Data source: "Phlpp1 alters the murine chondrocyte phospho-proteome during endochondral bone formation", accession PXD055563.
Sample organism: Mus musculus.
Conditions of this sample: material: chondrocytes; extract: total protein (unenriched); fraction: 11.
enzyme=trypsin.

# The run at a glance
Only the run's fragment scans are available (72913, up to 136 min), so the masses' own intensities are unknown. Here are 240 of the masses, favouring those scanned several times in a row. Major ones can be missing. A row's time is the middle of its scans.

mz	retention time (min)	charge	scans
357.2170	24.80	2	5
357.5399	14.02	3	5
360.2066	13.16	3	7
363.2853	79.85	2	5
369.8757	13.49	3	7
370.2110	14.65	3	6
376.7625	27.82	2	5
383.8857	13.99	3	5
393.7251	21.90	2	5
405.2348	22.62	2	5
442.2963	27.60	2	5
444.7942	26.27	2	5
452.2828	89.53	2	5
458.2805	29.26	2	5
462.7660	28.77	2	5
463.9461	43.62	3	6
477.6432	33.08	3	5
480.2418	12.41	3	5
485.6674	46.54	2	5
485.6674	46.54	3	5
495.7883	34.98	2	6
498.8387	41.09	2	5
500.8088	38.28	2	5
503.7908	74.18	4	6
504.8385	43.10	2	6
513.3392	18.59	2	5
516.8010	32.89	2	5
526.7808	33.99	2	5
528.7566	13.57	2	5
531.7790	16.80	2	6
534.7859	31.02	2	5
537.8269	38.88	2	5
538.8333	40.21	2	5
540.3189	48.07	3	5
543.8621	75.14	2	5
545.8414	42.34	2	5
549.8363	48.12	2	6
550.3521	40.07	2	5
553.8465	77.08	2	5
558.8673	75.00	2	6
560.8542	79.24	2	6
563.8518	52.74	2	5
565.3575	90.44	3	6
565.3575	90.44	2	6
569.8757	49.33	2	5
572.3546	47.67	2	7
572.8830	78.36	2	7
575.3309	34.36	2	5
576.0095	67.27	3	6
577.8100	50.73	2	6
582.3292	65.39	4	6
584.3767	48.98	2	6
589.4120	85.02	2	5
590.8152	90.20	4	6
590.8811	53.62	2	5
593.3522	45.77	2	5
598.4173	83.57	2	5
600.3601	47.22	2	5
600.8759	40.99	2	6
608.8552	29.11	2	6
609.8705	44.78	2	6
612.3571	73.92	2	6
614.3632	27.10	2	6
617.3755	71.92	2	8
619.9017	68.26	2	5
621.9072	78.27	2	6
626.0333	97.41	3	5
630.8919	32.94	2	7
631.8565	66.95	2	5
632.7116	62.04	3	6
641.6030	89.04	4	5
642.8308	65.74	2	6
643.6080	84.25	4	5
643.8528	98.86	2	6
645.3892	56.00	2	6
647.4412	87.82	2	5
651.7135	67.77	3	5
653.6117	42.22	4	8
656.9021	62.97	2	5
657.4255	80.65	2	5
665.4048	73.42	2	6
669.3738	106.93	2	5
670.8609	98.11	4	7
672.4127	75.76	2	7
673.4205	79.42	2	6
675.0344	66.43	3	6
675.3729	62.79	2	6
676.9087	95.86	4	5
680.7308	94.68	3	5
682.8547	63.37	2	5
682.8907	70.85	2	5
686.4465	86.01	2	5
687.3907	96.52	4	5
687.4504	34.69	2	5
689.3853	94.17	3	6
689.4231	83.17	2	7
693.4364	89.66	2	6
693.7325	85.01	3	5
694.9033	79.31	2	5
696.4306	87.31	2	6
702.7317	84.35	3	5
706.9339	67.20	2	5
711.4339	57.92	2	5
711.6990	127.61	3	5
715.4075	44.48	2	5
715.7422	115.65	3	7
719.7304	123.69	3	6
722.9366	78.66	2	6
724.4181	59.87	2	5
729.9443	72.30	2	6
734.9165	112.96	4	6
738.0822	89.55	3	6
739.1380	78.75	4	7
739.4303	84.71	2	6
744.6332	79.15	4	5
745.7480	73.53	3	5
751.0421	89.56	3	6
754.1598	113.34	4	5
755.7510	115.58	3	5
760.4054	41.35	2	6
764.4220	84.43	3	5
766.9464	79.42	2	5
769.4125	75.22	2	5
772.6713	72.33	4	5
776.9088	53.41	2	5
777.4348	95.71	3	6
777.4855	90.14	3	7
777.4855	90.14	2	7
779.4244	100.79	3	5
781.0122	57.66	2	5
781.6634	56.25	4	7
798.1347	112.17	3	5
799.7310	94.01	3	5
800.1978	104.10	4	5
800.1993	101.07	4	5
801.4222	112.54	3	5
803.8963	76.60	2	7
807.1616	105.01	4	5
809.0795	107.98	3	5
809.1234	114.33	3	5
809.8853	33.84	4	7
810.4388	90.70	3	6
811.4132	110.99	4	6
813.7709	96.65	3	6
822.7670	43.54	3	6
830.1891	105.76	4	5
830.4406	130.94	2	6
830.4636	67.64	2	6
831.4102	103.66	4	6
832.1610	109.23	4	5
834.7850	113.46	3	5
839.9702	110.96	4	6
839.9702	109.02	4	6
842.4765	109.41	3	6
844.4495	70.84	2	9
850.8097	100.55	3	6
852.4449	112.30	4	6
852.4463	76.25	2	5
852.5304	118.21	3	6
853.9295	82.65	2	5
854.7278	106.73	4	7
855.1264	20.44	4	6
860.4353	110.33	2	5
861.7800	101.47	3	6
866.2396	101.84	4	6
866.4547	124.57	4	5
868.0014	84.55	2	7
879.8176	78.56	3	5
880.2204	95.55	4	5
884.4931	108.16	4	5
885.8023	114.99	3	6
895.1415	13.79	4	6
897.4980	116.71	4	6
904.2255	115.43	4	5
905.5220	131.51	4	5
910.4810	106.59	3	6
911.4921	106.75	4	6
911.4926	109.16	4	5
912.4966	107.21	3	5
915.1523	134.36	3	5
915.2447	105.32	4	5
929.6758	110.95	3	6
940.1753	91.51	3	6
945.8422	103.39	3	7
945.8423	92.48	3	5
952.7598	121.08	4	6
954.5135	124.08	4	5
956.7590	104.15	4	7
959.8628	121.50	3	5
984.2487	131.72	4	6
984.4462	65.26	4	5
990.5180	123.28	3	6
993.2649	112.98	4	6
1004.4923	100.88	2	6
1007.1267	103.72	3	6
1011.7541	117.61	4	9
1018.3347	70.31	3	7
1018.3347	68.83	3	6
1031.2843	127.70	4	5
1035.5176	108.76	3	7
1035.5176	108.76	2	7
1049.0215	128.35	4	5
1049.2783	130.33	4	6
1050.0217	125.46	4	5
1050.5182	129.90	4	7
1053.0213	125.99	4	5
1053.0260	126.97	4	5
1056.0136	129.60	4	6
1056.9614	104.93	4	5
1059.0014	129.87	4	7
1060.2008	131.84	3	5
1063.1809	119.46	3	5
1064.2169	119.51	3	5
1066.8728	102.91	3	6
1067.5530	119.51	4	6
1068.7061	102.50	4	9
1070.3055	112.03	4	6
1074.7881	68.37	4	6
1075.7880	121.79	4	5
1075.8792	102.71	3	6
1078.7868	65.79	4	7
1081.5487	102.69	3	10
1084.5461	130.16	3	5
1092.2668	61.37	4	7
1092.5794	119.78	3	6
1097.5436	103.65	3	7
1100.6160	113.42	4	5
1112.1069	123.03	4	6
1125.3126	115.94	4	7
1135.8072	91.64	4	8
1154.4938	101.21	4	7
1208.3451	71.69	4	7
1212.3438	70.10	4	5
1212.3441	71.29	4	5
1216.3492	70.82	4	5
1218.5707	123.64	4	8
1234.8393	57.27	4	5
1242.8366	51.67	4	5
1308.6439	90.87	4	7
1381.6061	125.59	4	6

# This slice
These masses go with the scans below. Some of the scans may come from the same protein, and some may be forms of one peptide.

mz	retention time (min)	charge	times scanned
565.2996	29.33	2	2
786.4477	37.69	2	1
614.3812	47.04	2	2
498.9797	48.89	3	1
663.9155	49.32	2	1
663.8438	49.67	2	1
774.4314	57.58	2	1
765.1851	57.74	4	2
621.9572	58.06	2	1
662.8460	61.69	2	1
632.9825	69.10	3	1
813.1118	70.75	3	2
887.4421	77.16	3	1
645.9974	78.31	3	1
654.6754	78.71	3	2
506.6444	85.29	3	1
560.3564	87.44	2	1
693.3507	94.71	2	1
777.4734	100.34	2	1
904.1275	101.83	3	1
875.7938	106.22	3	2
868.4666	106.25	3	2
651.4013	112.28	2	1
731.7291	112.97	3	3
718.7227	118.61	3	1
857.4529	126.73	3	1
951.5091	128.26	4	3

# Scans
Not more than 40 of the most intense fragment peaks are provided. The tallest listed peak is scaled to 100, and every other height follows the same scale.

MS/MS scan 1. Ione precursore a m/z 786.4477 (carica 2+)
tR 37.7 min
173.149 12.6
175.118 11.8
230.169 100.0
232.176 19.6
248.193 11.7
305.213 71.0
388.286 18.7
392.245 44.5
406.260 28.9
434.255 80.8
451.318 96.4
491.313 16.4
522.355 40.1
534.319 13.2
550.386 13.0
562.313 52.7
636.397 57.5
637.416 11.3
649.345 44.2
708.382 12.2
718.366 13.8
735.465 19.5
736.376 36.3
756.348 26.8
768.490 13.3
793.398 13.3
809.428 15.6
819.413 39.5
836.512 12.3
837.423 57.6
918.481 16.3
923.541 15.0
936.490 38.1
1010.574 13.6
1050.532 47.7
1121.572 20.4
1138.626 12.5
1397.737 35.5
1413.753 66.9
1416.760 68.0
Labelled peaks: y1 (451.318) | y2 (522.355) | y3 (636.397) | y4 (735.465) | y5 (836.512) | y6 (923.541) | y7 (1010.574) | y8 (1138.626) | b1 (434.255) | b2 (562.313) | b3 (649.345) | b4 (736.376) | b5 (837.423) | b6 (936.490) | b7 (1050.532) | b8 (1121.572) | b4-H2O (718.366) | b5-H2O (819.413) | b6-H2O (918.481) | a1 (406.260) | a2 (534.319) | a4 (708.382) | a5 (809.428) | intact tag (305.213)
Top candidate: [TMTpro]-EQSSTVNAK[TMTpro]
Estimated confidence: near certain, 99%
Alternative assignments: none close
From: ATP-binding cassette sub-family F member 3 (Abcf3, Q8K268)

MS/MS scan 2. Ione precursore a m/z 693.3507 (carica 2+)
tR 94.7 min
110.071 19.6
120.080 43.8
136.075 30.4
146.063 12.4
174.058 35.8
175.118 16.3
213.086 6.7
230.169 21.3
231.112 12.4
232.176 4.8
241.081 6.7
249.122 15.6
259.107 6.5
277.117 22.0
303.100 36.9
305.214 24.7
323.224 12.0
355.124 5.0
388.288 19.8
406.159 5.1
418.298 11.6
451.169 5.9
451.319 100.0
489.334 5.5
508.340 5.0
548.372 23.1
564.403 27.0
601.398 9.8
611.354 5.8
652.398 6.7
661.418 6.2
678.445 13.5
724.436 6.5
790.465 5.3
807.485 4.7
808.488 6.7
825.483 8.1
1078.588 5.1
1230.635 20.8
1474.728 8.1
Labelled peaks: y1 (451.319) | y2 (564.403) | y3 (678.445) | y4 (807.485) | b1 (174.058) | b2 (303.100) | y3-NH3 (661.418) | y4-NH3 (790.465) | a1 (146.063) | int(EF-CO) (249.122) | int(EF-H2O) (259.107) | int(EF) (277.117) | int(EFE) (406.159) | F immonium (120.080) | intact tag (305.214)
Top candidate: [Acetyl]-MEFEENLK[TMTpro]
Estimated confidence: near certain, 99%
Alternative assignments: none close
From: ATP-dependent translocase ABCB1 (Abcb1b, P06795)

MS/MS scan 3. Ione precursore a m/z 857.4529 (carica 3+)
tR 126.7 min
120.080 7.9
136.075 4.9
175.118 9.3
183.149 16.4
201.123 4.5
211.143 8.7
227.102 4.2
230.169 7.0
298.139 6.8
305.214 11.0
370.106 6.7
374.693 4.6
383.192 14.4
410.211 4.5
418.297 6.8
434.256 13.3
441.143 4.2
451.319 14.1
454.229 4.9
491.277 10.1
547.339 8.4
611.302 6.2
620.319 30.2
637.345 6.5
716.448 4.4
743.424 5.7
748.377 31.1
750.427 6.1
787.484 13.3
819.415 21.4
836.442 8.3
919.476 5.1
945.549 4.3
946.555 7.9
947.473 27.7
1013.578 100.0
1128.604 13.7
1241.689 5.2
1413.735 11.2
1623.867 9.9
Labelled peaks: y1 (175.118) | y6 (716.448) | y7 (787.484) | y9 (1013.578) | y10 (1128.604) | y11 (1241.689) | y13 (1413.735) | y15 (1623.867) | b1 (434.256) | b2 (491.277) | b3 (620.319) | b4 (748.377) | b5 (819.415) | b6 (947.473) | a6 (919.476) | int(PL-CO) (183.149) | int(PL) (211.143) | int(PE) (227.102) | int(PEA) (298.139) | int(PLGD) (383.192) | int(PLGDLD) (611.302) | intact tag (305.214)
Top candidate: [TMTpro]-EGEQAQPLGDLDPEAMLAILR
Estimated confidence: near certain, 99%
Alternative assignments: none close
From: Integrator complex assembly factor BRAT1 (Brat1, Q8C3R1)

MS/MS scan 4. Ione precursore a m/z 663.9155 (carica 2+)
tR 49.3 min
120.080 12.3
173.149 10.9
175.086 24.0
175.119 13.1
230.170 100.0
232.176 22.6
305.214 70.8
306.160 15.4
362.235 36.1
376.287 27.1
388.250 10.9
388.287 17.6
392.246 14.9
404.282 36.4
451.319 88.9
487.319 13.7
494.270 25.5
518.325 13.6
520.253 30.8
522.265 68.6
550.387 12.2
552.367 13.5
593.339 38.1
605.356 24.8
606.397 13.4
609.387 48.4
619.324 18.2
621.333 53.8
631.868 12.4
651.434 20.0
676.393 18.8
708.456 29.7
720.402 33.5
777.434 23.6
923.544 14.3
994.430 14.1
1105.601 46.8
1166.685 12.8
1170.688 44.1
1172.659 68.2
Labelled peaks: y1 (451.319) | y2 (550.387) | y3 (651.434) | y6 (923.544) | b1 (404.282) | b2 (518.325) | b3 (605.356) | b4 (676.393) | b5 (777.434) | a1 (376.287) | intact tag (305.214)
Top candidate: [TMTpro]-VNSATVK[TMTpro]
Estimated confidence: near certain, 99%
Alternative assignments: none close
From: Alpha-mannosidase 2 (Man2a1, P27046)
Likely co-fragmented peptide: [TMTpro]-GC[Carbamidomethyl]VVGTK[TMTpro], charge 2, m/z 664.90; its peaks: b2 (522.265) | y2 (552.367) | y3 (609.387) | b3 (621.333) | y4 (708.456) | b4 (720.402)

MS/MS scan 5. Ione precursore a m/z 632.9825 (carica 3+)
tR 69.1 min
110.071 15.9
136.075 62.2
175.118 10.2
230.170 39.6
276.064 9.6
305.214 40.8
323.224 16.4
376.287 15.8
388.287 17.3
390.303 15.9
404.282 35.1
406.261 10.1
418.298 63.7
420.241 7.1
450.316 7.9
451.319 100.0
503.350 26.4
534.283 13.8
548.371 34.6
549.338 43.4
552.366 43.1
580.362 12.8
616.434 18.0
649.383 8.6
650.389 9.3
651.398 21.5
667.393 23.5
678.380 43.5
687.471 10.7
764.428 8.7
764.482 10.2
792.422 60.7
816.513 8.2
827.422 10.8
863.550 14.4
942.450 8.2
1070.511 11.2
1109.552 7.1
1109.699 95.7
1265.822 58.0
Labelled peaks: y1 (451.319) | y2 (552.366) | y3 (667.393) | y4 (827.422) | y5 (942.450) | b1 (418.298) | b2 (549.338) | b3 (678.380) | b4 (792.422) | b6 (1070.511) | y3-H2O (649.383) | a1 (390.303) | a3 (650.389) | a4 (764.428) | int(DC[Carbamidomethyl]) (276.064) | Y immonium (136.075) | intact tag (305.214)
Top candidate: [TMTpro]-IMENYDC[Carbamidomethyl]DTK[TMTpro]
Estimated confidence: near certain, 99%
Alternative assignments: none close
From: ATP-binding cassette sub-family F member 3 (Abcf3, Q8K268)

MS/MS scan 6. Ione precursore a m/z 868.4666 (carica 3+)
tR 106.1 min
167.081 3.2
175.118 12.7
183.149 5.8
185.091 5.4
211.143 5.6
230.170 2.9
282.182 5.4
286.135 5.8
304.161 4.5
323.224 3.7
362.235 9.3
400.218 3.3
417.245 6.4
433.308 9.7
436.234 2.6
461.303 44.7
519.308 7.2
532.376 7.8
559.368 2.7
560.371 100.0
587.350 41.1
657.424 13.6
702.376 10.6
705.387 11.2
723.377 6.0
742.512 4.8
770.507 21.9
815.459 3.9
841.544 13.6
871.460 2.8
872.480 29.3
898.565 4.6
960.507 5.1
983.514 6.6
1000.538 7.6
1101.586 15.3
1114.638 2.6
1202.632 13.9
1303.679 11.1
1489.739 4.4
Labelled peaks: y1 (175.118) | y2 (304.161) | y3 (417.245) | y5 (587.350) | y6 (702.376) | y7 (815.459) | y8 (872.480) | y9 (1000.538) | y10 (1101.586) | y11 (1202.632) | y12 (1303.679) | y14 (1489.739) | b1 (362.235) | b2 (461.303) | b3 (560.371) | b4 (657.424) | b5 (770.507) | b6 (841.544) | b7 (898.565) | b9 (1114.638) | y3-NH3 (400.218) | y9-NH3 (983.514) | a2 (433.308) | a3 (532.376) | a5 (742.512) | int(PL-CO) (183.149) | int(PL) (211.143) | int(PLA) (282.182)
Top candidate: [TMTpro]-GVVPLAGTDGETTTQGLDGLLER
Estimated confidence: near certain, 99%
Alternative assignments: none close
From: Fructose-bisphosphate aldolase C (Aldoc, P05063)

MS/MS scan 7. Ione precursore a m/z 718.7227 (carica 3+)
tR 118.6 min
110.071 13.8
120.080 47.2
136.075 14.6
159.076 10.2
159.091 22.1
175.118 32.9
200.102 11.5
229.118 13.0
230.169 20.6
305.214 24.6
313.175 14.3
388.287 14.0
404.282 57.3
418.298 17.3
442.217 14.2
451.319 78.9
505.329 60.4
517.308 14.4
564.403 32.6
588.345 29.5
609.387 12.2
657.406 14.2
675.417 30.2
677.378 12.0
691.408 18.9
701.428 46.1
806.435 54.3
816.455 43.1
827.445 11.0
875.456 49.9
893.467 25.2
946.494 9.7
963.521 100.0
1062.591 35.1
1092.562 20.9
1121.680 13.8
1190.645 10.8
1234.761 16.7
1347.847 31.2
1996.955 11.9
Labelled peaks: y1 (175.118) | y4 (517.308) | y5 (588.345) | y6 (701.428) | y7 (816.455) | y8 (963.521) | y9 (1062.591) | y10 (1190.645) | b1 (404.282) | b2 (505.329) | b3 (691.408) | b4 (806.435) | b5 (893.467) | b7 (1092.562) | b5-H2O (875.456) | b6-H2O (946.494) | int(SA) (159.076) | int(AQ) (200.102) | int(DL) (229.118) | F immonium (120.080) | W immonium (159.091) | intact tag (305.214)
Top candidate: [TMTpro]-VTWDSAQVFDLAQTLR
Estimated confidence: near certain, 99%
Alternative assignments: none close
From: Guanine nucleotide exchange factor VAV3 (Vav3, Q9R0C8)

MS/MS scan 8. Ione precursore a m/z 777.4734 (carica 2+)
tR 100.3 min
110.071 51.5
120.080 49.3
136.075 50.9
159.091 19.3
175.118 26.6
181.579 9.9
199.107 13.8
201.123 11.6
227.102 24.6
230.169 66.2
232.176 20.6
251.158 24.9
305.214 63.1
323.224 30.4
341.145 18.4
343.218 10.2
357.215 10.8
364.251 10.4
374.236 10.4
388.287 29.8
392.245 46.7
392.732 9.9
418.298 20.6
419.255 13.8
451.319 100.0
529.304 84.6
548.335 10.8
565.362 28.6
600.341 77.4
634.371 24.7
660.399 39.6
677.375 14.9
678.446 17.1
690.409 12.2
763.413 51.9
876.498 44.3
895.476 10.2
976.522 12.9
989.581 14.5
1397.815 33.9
Labelled peaks: y1 (451.319) | y2 (565.362) | y3 (678.446) | b1 (392.245) | b3 (634.371) | b4 (763.413) | b5 (876.498) | b6 (989.581) | y2-NH3 (548.335) | a1 (364.251) | intact tag (305.214)
Top candidate: [TMTpro]-SLEELLNK[TMTpro]
Estimated confidence: near certain, 99%
Alternative assignments: none close
From: Exocyst complex component 2 (Exoc2, Q9D4H1)

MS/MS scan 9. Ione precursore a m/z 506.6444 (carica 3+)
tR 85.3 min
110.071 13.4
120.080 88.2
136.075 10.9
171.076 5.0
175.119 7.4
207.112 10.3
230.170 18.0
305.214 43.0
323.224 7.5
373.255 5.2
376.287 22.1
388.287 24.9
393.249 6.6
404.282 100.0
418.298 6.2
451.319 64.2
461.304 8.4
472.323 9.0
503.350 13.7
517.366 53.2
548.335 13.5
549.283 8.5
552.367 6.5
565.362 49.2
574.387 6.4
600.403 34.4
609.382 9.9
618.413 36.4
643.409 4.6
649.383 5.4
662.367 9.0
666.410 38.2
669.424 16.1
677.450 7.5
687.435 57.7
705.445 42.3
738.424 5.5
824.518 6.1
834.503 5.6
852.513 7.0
Labelled peaks: y1 (451.319) | y2 (565.362) | y3 (666.410) | b1 (404.282) | b2 (517.366) | b3 (618.413) | b4 (705.445) | b5 (852.513) | y2-NH3 (548.335) | y3-NH3 (649.383) | b3-H2O (600.403) | b4-H2O (687.435) | b5-H2O (834.503) | a1 (376.287) | a4 (677.450) | a5 (824.518) | F immonium (120.080) | intact tag (305.214)
Top candidate: [TMTpro]-VLTSFTNK[TMTpro]
Estimated confidence: near certain, 99%
Alternative assignments: none close
From: ATP-dependent translocase ABCB1 (Abcb1b, P06795)
Likely co-fragmented peptide: [TMTpro]-VVYLEHVVVR, charge 3, m/z 506.31; its peaks: y1 (175.119) | y3 (373.255) | y4 (472.323) | b2 (503.350) | y5 (609.382) | y6 (738.424)

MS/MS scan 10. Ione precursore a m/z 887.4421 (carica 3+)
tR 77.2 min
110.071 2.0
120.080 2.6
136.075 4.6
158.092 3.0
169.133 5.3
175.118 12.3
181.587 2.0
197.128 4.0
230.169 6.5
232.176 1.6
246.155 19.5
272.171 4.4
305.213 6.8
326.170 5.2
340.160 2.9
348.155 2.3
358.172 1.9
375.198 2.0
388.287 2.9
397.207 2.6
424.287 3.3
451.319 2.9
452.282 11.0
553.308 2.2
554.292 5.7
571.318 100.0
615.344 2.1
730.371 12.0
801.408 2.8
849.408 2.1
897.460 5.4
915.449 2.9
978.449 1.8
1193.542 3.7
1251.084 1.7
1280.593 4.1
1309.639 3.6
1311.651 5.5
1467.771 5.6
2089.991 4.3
Labelled peaks: y1 (175.118) | y2 (246.155) | y3 (375.198) | y5 (571.318) | y7 (849.408) | y8 (978.449) | y10 (1467.771) | b1 (452.282) | b2 (615.344) | b3 (730.371) | b4 (801.408) | b5 (915.449) | b7 (1193.542) | b12 (2089.991) | y1-NH3 (158.092) | y3-NH3 (358.172) | y5-H2O (553.308) | y5-NH3 (554.292) | a1 (424.287) | int(PV-CO) (169.133) | int(PV) (197.128) | int(PVE) (326.170) | int(PVEA) (397.207) | F immonium (120.080) | Y immonium (136.075) | intact tag (305.213)
Top candidate: [TMTpro]-FYDANYDGK[TMTpro]EYDPVEAR
Estimated confidence: near certain, 99%
Alternative assignments: none close
From: Microtubule-associated protein RP/EB family member 2 (Mapre2, Q8R001)

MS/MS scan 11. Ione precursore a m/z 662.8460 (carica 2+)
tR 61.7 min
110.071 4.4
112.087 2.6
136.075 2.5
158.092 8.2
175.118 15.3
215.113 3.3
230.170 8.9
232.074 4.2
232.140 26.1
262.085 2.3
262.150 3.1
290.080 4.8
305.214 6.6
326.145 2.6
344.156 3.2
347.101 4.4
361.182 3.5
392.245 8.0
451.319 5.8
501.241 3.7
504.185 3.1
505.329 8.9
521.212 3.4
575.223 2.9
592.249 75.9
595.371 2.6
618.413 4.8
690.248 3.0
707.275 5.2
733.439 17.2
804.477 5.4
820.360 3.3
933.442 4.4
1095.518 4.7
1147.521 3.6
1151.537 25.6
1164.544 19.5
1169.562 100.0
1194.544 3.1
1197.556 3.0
Labelled peaks: y1 (175.118) | y2 (232.140) | y3 (361.182) | y4 (521.212) | y5 (592.249) | y6 (707.275) | y7 (820.360) | y8 (933.442) | b1 (392.245) | b2 (505.329) | b3 (618.413) | b4 (733.439) | b5 (804.477) | y1-NH3 (158.092) | y2-NH3 (215.113) | y3-NH3 (344.156) | y4-NH3 (504.185) | y5-NH3 (575.223) | y6-NH3 (690.248) | int(AC[Carbamidomethyl]) (232.074) | int(C[Carbamidomethyl]E-CO) (262.085) | int(C[Carbamidomethyl]E) (290.080) | int(DAC[Carbamidomethyl]) (347.101) | R-NH3 immonium (112.087) | intact tag (305.214)
Top candidate: [TMTpro]-SLLDAC[Carbamidomethyl]EGR
Estimated confidence: near certain, 99%
Alternative assignments: none close
From: Spectrin beta chain, non-erythrocytic 1 (Sptbn1, Q62261)

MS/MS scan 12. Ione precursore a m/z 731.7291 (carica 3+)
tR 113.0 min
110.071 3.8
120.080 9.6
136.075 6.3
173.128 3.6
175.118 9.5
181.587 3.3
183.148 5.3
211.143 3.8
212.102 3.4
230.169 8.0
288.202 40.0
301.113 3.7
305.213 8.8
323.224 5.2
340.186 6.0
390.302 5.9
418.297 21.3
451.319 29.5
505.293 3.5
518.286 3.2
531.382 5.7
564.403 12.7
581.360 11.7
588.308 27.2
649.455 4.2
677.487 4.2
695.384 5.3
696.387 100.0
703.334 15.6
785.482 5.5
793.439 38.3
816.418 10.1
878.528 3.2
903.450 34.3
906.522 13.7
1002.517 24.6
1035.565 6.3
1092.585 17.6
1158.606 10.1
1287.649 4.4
Labelled peaks: y1 (175.118) | y2 (288.202) | y5 (588.308) | y6 (703.334) | y7 (816.418) | y8 (903.450) | y9 (1002.517) | y11 (1158.606) | y12 (1287.649) | b1 (418.297) | b2 (581.360) | b3 (696.387) | b4 (793.439) | b5 (906.522) | b6 (1035.565) | b7 (1092.585) | a1 (390.302) | a5 (878.528) | int(PL-CO) (183.148) | int(PL) (211.143) | int(DGQ) (301.113) | int(PLE) (340.186) | Y immonium (136.075) | intact tag (305.213)
Top candidate: [TMTpro]-LYDPLEGVVSIDGQDIR
Estimated confidence: near certain, 99%
Alternative assignments: none close
From: ATP-dependent translocase ABCB1 (Abcb1b, P06795)

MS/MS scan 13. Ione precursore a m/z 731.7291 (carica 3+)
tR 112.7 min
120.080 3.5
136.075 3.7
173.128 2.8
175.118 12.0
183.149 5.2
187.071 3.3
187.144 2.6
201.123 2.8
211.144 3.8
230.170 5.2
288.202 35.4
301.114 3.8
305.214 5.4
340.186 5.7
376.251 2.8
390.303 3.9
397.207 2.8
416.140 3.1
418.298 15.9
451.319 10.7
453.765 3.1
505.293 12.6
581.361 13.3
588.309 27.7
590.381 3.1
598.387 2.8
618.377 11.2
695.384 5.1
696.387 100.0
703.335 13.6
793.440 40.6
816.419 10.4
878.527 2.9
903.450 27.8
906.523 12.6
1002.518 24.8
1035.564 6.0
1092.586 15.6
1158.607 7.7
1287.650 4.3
The same precursor as scan 12 and at about the same time. Shared peaks include that scan's y2, y5, y6, y7, y8, y9, y11 and y12.
Labelled peaks: y1 (175.118) | y2 (288.202) | y5 (588.309) | y6 (703.335) | y7 (816.419) | y8 (903.450) | y9 (1002.518) | y11 (1158.607) | y12 (1287.650) | b1 (418.298) | b2 (581.361) | b3 (696.387) | b4 (793.440) | b5 (906.523) | b6 (1035.564) | b7 (1092.586) | a1 (390.303) | a5 (878.527) | int(SI-CO) (173.128) | int(PL-CO) (183.149) | int(EG) (187.071) | int(SI) (201.123) | int(PL) (211.144) | int(DGQ) (301.114) | int(PLE) (340.186) | int(PLEG) (397.207) | int(DGQD) (416.140) | Y immonium (136.075) | intact tag (305.214)
Top candidate: [TMTpro]-LYDPLEGVVSIDGQDIR
Estimated confidence: near certain, 99%
Alternative assignments: none close
From: ATP-dependent translocase ABCB1 (Abcb1b, P06795)

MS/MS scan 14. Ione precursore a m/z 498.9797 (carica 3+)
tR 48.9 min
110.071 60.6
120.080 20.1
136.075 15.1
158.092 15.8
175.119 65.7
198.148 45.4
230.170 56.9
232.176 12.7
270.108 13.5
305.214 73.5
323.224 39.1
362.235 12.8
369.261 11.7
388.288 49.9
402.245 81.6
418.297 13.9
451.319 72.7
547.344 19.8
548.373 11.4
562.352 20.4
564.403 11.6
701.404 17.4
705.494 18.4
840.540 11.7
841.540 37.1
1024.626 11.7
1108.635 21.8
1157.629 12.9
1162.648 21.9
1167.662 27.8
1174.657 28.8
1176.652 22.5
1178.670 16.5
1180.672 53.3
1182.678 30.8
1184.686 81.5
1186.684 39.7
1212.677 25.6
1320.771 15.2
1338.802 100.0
Labelled peaks: y1 (175.119) | y3 (402.245) | b1 2+ (369.261) | b4 2+ (547.344) | y1-NH3 (158.092) | intact tag (305.214)
Top candidate: [TMTpro]-K[TMTpro]QIDNLR
Estimated confidence: very likely, 90%
Alternative assignments: none close
From: Trafficking protein particle complex subunit 6B (Trappc6b, Q9D289)

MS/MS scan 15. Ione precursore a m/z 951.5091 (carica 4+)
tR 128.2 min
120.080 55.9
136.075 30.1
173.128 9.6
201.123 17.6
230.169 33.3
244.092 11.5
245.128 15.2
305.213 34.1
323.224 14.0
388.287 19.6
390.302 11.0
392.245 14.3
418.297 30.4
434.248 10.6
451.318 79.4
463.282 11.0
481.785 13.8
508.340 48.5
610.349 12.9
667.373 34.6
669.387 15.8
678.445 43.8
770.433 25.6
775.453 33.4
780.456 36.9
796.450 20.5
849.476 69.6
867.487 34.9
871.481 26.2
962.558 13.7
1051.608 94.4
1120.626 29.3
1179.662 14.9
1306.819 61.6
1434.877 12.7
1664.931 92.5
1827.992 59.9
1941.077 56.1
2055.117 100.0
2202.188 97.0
Labelled peaks: y1 (451.318) | y2 (508.340) | y4 (678.445) | y9 (1179.662) | b1 (392.245) | b2 (463.282) | b3 (610.349) | b4 (667.373) | b5 (780.456) | b6 (867.487) | b8 (1051.608) | b6-H2O (849.476) | b7-H2O (962.558) | b9-H2O (1120.626) | int(IS-CO) (173.128) | int(IS) (201.123) | int(QD) (244.092) | int(PF) (245.128) | F immonium (120.080) | intact tag (305.213)
Top candidate: [TMTpro]-SAFGISIASIGDINQDGFQDIAVGAPFEGLGK[TMTpro]
Estimated confidence: very likely, 90%
Alternative assignments: none close
From: Integrin alpha-3 (Itga3, Q62470)

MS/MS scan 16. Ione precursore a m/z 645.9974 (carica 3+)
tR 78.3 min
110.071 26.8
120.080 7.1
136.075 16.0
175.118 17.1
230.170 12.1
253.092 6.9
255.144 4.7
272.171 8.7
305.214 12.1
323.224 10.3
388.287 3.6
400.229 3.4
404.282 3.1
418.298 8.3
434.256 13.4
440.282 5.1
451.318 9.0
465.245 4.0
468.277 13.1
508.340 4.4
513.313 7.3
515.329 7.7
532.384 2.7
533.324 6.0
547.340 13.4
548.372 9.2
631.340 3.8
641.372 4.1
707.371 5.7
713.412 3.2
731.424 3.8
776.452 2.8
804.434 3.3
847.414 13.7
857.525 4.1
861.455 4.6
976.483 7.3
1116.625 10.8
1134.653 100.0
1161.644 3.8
Labelled peaks: y1 (175.118) | y2 (272.171) | y3 (400.229) | y4 (513.313) | y5 (641.372) | y6 (804.434) | y7 (861.455) | y8 (976.483) | b1 (468.277) | b2 (631.340) | b4 (847.414) | y2-NH3 (255.144) | a1 (440.282) | Y immonium (136.075) | intact tag (305.214)
Top candidate: [TMTpro]-YYTDLN[Deamidated]GYQIQPR
Estimated confidence: very likely, 90%
Alternative assignments: none close
From: Alpha-mannosidase 2 (Man2a1, P27046)

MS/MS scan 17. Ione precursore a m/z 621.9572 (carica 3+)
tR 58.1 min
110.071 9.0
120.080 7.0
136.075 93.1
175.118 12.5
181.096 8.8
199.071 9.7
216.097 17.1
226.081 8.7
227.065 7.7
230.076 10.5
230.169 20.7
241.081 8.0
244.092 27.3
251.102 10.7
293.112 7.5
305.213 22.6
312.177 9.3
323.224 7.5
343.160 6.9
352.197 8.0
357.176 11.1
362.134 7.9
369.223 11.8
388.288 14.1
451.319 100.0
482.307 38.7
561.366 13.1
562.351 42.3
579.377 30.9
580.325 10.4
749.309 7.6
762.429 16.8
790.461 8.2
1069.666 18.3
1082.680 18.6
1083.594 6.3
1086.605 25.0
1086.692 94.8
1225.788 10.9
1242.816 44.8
Labelled peaks: y1 (451.319) | y2 (579.377) | b2 (244.092) | b3 (357.176) | b6 (749.309) | y2-H2O (561.366) | y2-NH3 (562.351) | b2-H2O (226.081) | b2-NH3 (227.065) | a2 (216.097) | int(DN) (230.076) | int(YE) (293.112) | int(IDN) (343.160) | Y immonium (136.075) | intact tag (305.213)
Top candidate: NEIDNYEEDYQK[TMTpro]
Estimated confidence: very likely, 90%
Alternative assignments: none close
From: Spectrin beta chain, non-erythrocytic 1 (Sptbn1, Q62261)

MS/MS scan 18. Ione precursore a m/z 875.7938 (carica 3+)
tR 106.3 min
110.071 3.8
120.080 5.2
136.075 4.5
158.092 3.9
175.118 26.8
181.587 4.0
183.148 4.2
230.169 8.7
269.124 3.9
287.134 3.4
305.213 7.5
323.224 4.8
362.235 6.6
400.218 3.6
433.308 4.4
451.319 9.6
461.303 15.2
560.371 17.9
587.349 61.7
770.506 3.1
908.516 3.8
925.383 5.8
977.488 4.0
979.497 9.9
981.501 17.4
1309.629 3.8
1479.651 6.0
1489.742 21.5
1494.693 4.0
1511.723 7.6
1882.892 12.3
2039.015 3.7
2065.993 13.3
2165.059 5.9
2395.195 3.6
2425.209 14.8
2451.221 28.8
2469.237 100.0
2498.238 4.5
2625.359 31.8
Labelled peaks: y1 (175.118) | y5 (587.349) | y14 (1511.723) | y20 (2065.993) | y21 (2165.059) | b1 (362.235) | b2 (461.303) | b3 (560.371) | b5 (770.506) | b18 (2039.015) | y1-NH3 (158.092) | y2-NH3 (287.134) | y3-NH3 (400.218) | y14-NH3 (1494.693) | a2 (433.308) | precursor (2625.359) | intact tag (305.213)
Top candidate: [TMTpro]-GVVPLAGTDGETTTQGLDGLLER with a sodium ion in place of a proton (+21.982 Da); the site is not settled
Estimated confidence: toss-up, 40%
Alternative assignments: none close
From: Fructose-bisphosphate aldolase C (Aldoc, P05063), if the peptide is right

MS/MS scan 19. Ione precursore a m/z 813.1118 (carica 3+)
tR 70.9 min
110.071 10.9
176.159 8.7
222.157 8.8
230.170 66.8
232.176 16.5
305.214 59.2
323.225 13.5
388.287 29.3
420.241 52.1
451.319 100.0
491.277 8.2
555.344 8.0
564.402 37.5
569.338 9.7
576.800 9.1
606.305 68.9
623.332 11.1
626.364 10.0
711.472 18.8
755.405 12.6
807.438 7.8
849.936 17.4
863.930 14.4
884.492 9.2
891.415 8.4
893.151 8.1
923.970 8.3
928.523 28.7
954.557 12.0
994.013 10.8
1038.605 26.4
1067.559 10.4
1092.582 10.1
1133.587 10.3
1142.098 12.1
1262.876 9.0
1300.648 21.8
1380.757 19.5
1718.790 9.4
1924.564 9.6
Labelled peaks: y1 (451.319) | y2 (564.402) | y3 (711.472) | y5 (928.523) | y8 (1300.648) | b1 (420.241) | b2 (491.277) | b3 (606.305) | b4 (1038.605) | b5 2+ (569.338) | b6 2+ (626.364) | b7 (1380.757) | b8 2+ (755.405) | b10 2+ (863.930) | b12 2+ (994.013) | precursor-NH3 3+ (807.438) | intact tag (305.214)
Top candidate: [TMTpro]-DADK[TMTpro]VNEEGC[Carbamidomethyl]FIK[TMTpro]
Estimated confidence: near certain, 99%
Alternative assignments: none close
From: Tetraspanin-6 (Tspan6, O70401)

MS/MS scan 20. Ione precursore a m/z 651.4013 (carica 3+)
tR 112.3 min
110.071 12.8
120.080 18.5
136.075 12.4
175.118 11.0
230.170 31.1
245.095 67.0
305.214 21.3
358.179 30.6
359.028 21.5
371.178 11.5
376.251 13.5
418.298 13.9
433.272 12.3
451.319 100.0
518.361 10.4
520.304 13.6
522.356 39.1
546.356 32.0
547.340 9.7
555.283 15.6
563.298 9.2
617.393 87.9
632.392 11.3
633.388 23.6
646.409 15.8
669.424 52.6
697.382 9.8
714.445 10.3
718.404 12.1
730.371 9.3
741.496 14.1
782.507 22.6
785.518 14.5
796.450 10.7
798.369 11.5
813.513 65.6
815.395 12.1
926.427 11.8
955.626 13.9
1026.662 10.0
Labelled peaks: y1 (451.319) | y2 (522.356) | y3 (669.424) | y4 (782.507) | b1 (376.251) | b2 (433.272) | b3 (546.356) | b4 (617.393) | b5 (714.445) | b6 (813.513) | a3 (518.361) | a6 (785.518) | int(PM[Oxidation]) (245.095) | int(PM[Oxidation]I) (358.179) | F immonium (120.080) | intact tag (305.214)
Top candidate: [TMTpro]-AGLAPVPM[Oxidation]IIFAK[TMTpro]
Estimated confidence: near certain, 99%
Alternative assignments: none close
From: Uroporphyrinogen decarboxylase (Urod, P70697)

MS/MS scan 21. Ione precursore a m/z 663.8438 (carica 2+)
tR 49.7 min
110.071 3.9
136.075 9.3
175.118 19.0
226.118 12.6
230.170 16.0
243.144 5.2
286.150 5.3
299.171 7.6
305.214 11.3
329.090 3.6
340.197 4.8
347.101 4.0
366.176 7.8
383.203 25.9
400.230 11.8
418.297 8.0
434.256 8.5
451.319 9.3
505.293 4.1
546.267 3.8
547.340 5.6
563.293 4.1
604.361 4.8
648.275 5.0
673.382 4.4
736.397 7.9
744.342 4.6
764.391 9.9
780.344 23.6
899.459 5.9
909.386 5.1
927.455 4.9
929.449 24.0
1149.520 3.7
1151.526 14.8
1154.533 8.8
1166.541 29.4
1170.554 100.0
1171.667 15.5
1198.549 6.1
Labelled peaks: y1 (175.118) | y3 (400.230) | y4 (563.293) | y6 (780.344) | y7 (909.386) | b1 (418.297) | b2 (547.340) | b3 (604.361) | b4 (764.391) | b5 (927.455) | y2-NH3 (286.150) | y3-NH3 (383.203) | y4-NH3 (546.267) | a4 (736.397) | a5 (899.459) | int(EGC[Carbamidomethyl]-H2O) (329.090) | int(EGC[Carbamidomethyl]) (347.101) | Y immonium (136.075) | intact tag (305.214)
Top candidate: [TMTpro]-LEGC[Carbamidomethyl]YPQR
Estimated confidence: near certain, 99%
Alternative assignments: none close
From: Tetraspanin-6 (Tspan6, O70401)

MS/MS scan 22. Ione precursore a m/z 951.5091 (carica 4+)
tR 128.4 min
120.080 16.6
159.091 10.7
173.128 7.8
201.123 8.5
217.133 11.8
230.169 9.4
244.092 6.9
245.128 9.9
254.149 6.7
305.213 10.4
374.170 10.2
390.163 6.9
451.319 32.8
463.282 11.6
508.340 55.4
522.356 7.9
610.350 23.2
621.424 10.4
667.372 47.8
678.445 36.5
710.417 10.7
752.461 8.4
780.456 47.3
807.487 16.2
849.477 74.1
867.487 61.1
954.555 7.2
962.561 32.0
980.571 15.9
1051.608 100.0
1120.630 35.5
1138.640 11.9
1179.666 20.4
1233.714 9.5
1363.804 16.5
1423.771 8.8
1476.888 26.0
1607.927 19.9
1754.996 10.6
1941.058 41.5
Same precursor as scan 15 and at about the same time. Recurring here: that scan's b4, b5, b6, b8, y1, y2, y4 and y9.
Labelled peaks: y1 (451.319) | y2 (508.340) | y3 (621.424) | y4 (678.445) | y5 (807.487) | y6 (954.555) | y9 (1179.666) | b2 (463.282) | b3 (610.350) | b4 (667.372) | b5 (780.456) | b6 (867.487) | b7 (980.571) | b8 (1051.608) | b9 (1138.640) | b12 (1423.771) | b6-H2O (849.477) | b7-H2O (962.561) | b9-H2O (1120.630) | b10-H2O (1233.714) | a5 (752.461) | int(IS-CO) (173.128) | int(IS) (201.123) | int(PF-CO) (217.133) | int(QD) (244.092) | int(PF) (245.128) | int(PFE) (374.170) | F immonium (120.080) | intact tag (305.213)
Top candidate: [TMTpro]-SAFGISIASIGDINQDGFQDIAVGAPFEGLGK[TMTpro]
Estimated confidence: near certain, 99%
Alternative assignments: none close
From: Integrin alpha-3 (Itga3, Q62470)

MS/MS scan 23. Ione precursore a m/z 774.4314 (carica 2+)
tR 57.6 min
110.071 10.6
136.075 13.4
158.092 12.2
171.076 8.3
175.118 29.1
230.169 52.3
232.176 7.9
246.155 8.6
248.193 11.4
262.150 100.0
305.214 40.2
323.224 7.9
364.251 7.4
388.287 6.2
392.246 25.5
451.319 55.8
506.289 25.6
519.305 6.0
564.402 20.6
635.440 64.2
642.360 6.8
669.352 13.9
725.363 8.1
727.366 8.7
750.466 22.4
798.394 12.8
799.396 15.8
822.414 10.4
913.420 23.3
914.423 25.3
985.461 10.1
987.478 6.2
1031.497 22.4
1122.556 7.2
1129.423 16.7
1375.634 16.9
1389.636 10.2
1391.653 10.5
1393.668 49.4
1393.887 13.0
Labelled peaks: y1 (451.319) | y2 (564.402) | y3 (635.440) | y4 (750.466) | b1 (392.246) | b2 (506.289) | b3 (669.352) | b4 (798.394) | b5 (913.420) | a1 (364.251) | Y immonium (136.075) | intact tag (305.214) | b5 M+1 (914.423)
Top candidate: [TMTpro]-SNYEN[Deamidated]ALK[TMTpro]
Estimated confidence: near certain, 99%
Alternative assignments: none close
From: Tetraspanin-6 (Tspan6, O70401)

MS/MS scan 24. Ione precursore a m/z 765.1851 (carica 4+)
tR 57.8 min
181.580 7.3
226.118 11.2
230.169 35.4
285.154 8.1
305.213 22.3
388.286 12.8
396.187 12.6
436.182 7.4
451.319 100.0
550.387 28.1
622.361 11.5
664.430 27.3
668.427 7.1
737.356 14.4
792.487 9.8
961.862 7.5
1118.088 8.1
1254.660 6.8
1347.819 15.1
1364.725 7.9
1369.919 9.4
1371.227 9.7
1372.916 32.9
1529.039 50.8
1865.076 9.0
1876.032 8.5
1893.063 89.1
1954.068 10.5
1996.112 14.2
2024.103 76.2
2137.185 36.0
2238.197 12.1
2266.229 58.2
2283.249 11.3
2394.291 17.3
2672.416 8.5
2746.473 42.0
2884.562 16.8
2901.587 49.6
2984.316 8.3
Labelled peaks: y1 (451.319) | y2 (550.387) | y3 (664.430) | y4 (792.487) | b12 (1893.063) | b13 (2024.103) | b14 (2137.185) | b15 (2266.229) | b16 (2394.291) | b17 2+ (1254.660) | b7-NH3 (1347.819) | b12-NH3 (1876.032) | a12 (1865.076) | a13 (1996.112) | int(PQ) (226.118) | intact tag (305.213)
Top candidate: [TMTpro]-SK[TMTpro]PVTSRPQSSEMLEQNVK[TMTpro]
Estimated confidence: very likely, 90%
Alternative assignments: none close
From: NADH dehydrogenase (Ubiquinone) flavoprotein 3 (Ndufv3, Q91WP8)

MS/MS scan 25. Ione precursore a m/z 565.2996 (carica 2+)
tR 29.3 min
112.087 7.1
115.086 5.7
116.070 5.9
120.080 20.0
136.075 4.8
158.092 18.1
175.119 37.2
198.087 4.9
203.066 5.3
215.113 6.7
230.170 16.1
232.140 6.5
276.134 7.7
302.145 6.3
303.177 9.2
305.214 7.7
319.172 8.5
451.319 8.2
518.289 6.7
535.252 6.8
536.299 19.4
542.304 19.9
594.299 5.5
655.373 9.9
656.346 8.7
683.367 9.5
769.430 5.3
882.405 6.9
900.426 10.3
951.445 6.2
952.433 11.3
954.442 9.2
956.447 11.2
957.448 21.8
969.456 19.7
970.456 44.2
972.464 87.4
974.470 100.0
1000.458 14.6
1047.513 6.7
Labelled peaks: y1 (175.119) | y2 (232.140) | y3 (319.172) | y5 (594.299) | b3 (536.299) | b4 (683.367) | y1-NH3 (158.092) | y2-NH3 (215.113) | y3-NH3 (302.145) | b3-H2O (518.289) | a4 (655.373) | R-NH3 immonium (112.087) | F immonium (120.080) | intact tag (305.214)
Top candidate: [TMTpro]-GSSFQSGR
Estimated confidence: near certain, 99%
Alternative assignments: none close
From: Exocyst complex component 2 (Exoc2, Q9D4H1)

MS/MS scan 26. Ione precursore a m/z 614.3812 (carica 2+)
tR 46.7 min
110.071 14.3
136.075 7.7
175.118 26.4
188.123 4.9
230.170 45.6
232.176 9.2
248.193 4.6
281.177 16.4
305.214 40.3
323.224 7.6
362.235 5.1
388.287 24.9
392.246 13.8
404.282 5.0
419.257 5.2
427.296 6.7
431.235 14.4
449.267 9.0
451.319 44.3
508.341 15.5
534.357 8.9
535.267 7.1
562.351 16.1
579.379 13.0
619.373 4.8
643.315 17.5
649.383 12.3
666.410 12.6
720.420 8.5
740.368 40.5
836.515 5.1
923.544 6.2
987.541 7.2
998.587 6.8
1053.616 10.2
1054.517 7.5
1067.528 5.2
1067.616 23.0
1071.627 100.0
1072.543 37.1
Labelled peaks: y1 (451.319) | y2 (508.341) | y3 (579.379) | y4 (666.410) | y6 (836.515) | b1 (392.246) | b2 (449.267) | b3 (562.351) | b4 (649.383) | b5 (720.420) | a3 (534.357) | intact tag (305.214)
Top candidate: [TMTpro]-SGLSAGK[TMTpro]
Estimated confidence: near certain, 99%
Alternative assignments: none close
From: Methyl-CpG-binding domain protein 2 (Mbd2, Q9Z2E1)

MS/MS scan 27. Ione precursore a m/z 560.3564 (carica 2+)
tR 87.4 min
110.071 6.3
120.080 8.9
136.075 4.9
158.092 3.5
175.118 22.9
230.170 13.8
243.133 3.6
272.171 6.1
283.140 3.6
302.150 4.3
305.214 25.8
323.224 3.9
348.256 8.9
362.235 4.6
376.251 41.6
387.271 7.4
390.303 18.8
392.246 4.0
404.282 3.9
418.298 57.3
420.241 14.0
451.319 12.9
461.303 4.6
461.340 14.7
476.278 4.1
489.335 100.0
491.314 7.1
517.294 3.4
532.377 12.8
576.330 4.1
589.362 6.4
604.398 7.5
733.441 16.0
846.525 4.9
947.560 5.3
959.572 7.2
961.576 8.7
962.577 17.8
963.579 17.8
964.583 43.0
Labelled peaks: y1 (175.118) | y3 (387.271) | b1 (392.246) | b2 (491.314) | b3 (604.398) | b4 (733.441) | b5 (846.525) | y1-NH3 (158.092) | intact tag (305.214)
Top candidate: [TMTpro]-SVLELVR
Estimated confidence: very likely, 90%
Alternative assignments: none close
From: Ribosomal protein S6 kinase alpha-4 (Rps6ka4, Q9Z2B9)

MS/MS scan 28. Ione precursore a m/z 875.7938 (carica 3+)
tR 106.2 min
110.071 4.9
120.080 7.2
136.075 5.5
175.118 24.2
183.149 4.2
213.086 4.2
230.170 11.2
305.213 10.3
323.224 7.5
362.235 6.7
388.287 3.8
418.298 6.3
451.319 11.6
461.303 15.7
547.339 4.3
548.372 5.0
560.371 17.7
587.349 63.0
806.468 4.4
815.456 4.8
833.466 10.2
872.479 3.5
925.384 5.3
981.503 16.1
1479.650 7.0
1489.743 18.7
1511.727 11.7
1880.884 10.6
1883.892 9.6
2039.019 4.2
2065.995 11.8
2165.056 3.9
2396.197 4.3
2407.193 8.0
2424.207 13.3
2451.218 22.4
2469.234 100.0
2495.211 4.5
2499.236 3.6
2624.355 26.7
Labelled peaks: y1 (175.118) | y5 (587.349) | y7 (815.456) | y8 (872.479) | y14 (1489.743) | y20 (2065.995) | y21 (2165.056) | b1 (362.235) | b2 (461.303) | b3 (560.371) | b18 (2039.019) | intact tag (305.213)
Top candidate: [TMTpro]-GVVPLAGTDGETTTQGLDGLLER plus a sodium ion in place of a proton (+21.982 Da), site not determined
Estimated confidence: toss-up, 40%
Alternative assignments: none close
From: Fructose-bisphosphate aldolase C (Aldoc, P05063), if the peptide is right

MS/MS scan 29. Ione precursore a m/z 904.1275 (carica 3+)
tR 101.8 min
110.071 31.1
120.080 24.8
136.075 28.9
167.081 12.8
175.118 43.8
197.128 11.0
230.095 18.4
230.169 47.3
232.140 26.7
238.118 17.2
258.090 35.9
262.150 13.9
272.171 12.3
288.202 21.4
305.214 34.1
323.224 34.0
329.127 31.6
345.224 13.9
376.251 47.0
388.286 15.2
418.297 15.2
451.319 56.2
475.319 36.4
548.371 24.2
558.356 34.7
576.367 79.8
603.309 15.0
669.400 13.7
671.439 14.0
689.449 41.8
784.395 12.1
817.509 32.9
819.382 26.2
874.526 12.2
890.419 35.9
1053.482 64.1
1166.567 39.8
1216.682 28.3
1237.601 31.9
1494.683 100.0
Labelled peaks: y1 (175.118) | y2 (232.140) | y3 (345.224) | y5 (603.309) | y7 (819.382) | y8 (890.419) | y9 (1053.482) | y10 (1166.567) | y11 (1237.601) | y13 (1494.683) | b1 (376.251) | b2 (475.319) | b3 (576.367) | b4 (689.449) | b5 (817.509) | b6 (874.526) | b9 (1216.682) | b3-H2O (558.356) | b4-H2O (671.439) | a3 (548.371) | int(PC[Carbamidomethyl]-CO) (230.095) | int(PC[Carbamidomethyl]) (258.090) | int(PC[Carbamidomethyl]A) (329.127) | Y immonium (136.075) | intact tag (305.214)
Top candidate: [TMTpro]-AVTLQGNLDPC[Carbamidomethyl]ALYASEEEIGR
Estimated confidence: near certain, 99%
Alternative assignments: none close
From: Uroporphyrinogen decarboxylase (Urod, P70697)

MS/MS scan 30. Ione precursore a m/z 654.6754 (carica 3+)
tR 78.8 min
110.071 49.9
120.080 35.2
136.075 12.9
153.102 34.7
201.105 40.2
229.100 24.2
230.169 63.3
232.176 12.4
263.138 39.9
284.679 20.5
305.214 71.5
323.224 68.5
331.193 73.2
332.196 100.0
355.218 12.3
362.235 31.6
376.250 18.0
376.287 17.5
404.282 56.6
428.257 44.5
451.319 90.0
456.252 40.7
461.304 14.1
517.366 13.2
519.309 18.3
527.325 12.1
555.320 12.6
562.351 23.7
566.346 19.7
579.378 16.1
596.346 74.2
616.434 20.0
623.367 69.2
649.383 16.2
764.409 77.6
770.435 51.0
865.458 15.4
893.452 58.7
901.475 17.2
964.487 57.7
Labelled peaks: y1 (451.319) | y2 (566.346) | y3 (623.367) | y4 (770.435) | y5 (901.475) | b1 (404.282) | b2 (461.304) | b3 (562.351) | b4 (649.383) | b5 (764.409) | b6 (893.452) | b7 (964.487) | a1 (376.287) | a6 (865.458) | F immonium (120.080) | intact tag (305.214)
Top candidate: [TMTpro]-VGTSDEAPMFGDK[TMTpro]
Estimated confidence: near certain, 99%
Alternative assignments: none close
From: Peptidyl-prolyl cis-trans isomerase FKBP5 (Fkbp5, Q64378)

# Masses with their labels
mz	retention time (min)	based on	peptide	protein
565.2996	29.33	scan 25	[TMTpro]-GSSFQSGR	Exoc2
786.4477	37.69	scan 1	[TMTpro]-EQSSTVNAK[TMTpro]	Abcf3
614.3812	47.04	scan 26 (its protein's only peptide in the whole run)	[TMTpro]-SGLSAGK[TMTpro]	Mbd2 (rests on one peptide)
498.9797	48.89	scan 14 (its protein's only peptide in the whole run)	[TMTpro]-K[TMTpro]QIDNLR	Trappc6b (rests on one peptide)
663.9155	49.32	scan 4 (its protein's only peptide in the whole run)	[TMTpro]-VNSATVK[TMTpro]	Man2a1 (rests on one peptide)
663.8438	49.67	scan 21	[TMTpro]-LEGC[Carbamidomethyl]YPQR	Tspan6
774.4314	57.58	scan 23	[TMTpro]-SNYEN[Deamidated]ALK[TMTpro]	Tspan6
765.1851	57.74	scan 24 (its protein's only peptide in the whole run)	[TMTpro]-SK[TMTpro]PVTSRPQSSEMLEQNVK[TMTpro]	Ndufv3 (rests on one peptide)
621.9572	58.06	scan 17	NEIDNYEEDYQK[TMTpro]	Sptbn1
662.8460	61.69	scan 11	[TMTpro]-SLLDAC[Carbamidomethyl]EGR	Sptbn1
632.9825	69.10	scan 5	[TMTpro]-IMENYDC[Carbamidomethyl]DTK[TMTpro]	Abcf3
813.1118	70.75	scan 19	[TMTpro]-DADK[TMTpro]VNEEGC[Carbamidomethyl]FIK[TMTpro]	Tspan6
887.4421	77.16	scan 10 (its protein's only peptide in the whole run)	[TMTpro]-FYDANYDGK[TMTpro]EYDPVEAR	Mapre2 (rests on one peptide)
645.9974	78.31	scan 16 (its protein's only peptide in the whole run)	[TMTpro]-YYTDLN[Deamidated]GYQIQPR	Man2a1 (rests on one peptide)
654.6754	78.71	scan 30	[TMTpro]-VGTSDEAPMFGDK[TMTpro]	Fkbp5
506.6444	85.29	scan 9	[TMTpro]-VLTSFTNK[TMTpro]	Abcb1b
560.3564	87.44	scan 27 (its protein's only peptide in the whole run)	[TMTpro]-SVLELVR	Rps6ka4 (rests on one peptide)
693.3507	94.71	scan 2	[Acetyl]-MEFEENLK[TMTpro]	Abcb1b
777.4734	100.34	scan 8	[TMTpro]-SLEELLNK[TMTpro]	Exoc2
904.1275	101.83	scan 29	[TMTpro]-AVTLQGNLDPC[Carbamidomethyl]ALYASEEEIGR	Urod
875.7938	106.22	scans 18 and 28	[TMTpro]-GVVPLAGTDGETTTQGLDGLLER + a sodium ion in place of a proton (+21.982 Da) (site open) (only a guess)	Aldoc, if the peptide is right
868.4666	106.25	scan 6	[TMTpro]-GVVPLAGTDGETTTQGLDGLLER	Aldoc
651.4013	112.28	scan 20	[TMTpro]-AGLAPVPM[Oxidation]IIFAK[TMTpro]	Urod
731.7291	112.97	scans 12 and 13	[TMTpro]-LYDPLEGVVSIDGQDIR	Abcb1b
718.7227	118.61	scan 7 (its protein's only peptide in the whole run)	[TMTpro]-VTWDSAQVFDLAQTLR	Vav3 (rests on one peptide)
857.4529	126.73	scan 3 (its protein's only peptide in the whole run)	[TMTpro]-EGEQAQPLGDLDPEAMLAILR	Brat1 (rests on one peptide)
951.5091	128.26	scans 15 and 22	[TMTpro]-SAFGISIASIGDINQDGFQDIAVGAPFEGLGK[TMTpro]	Itga3

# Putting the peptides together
- Scans 1 and 5: 2 peptides of ATP-binding cassette sub-family F member 3 (Abcf3, Q8K268). These scans cover residues 96-105 and 113-121 of its 709 residues.
- Scans 2, 9, 12 and 13: 3 peptides of ATP-dependent translocase ABCB1 (Abcb1b, P06795). These scans cover residues 1-8, 234-241 and 442-458 of its 1276 residues.
- Scans 4 and 16: 2 peptides of Alpha-mannosidase 2 (Man2a1, P27046). These scans cover residues 668-674 and 893-905 of its 1150 residues.
- Scans 8 and 25: 2 peptides of Exocyst complex component 2 (Exoc2, Q9D4H1). These scans cover residues 430-437 and 895-902 of its 924 residues.
- Scans 11 and 17: 2 peptides of Spectrin beta chain, non-erythrocytic 1 (Sptbn1, Q62261). These scans cover residues 1109-1120 and 1895-1903 of its 2363 residues.
- Scans 19, 21 and 23: 3 peptides of Tetraspanin-6 (Tspan6, O70401). These scans cover residues 124-131 and 180-200 of its 245 residues.
- Scans 20 and 29: 2 peptides of Uroporphyrinogen decarboxylase (Urod, P70697). These scans cover residues 251-263 and 298-319 of its 367 residues.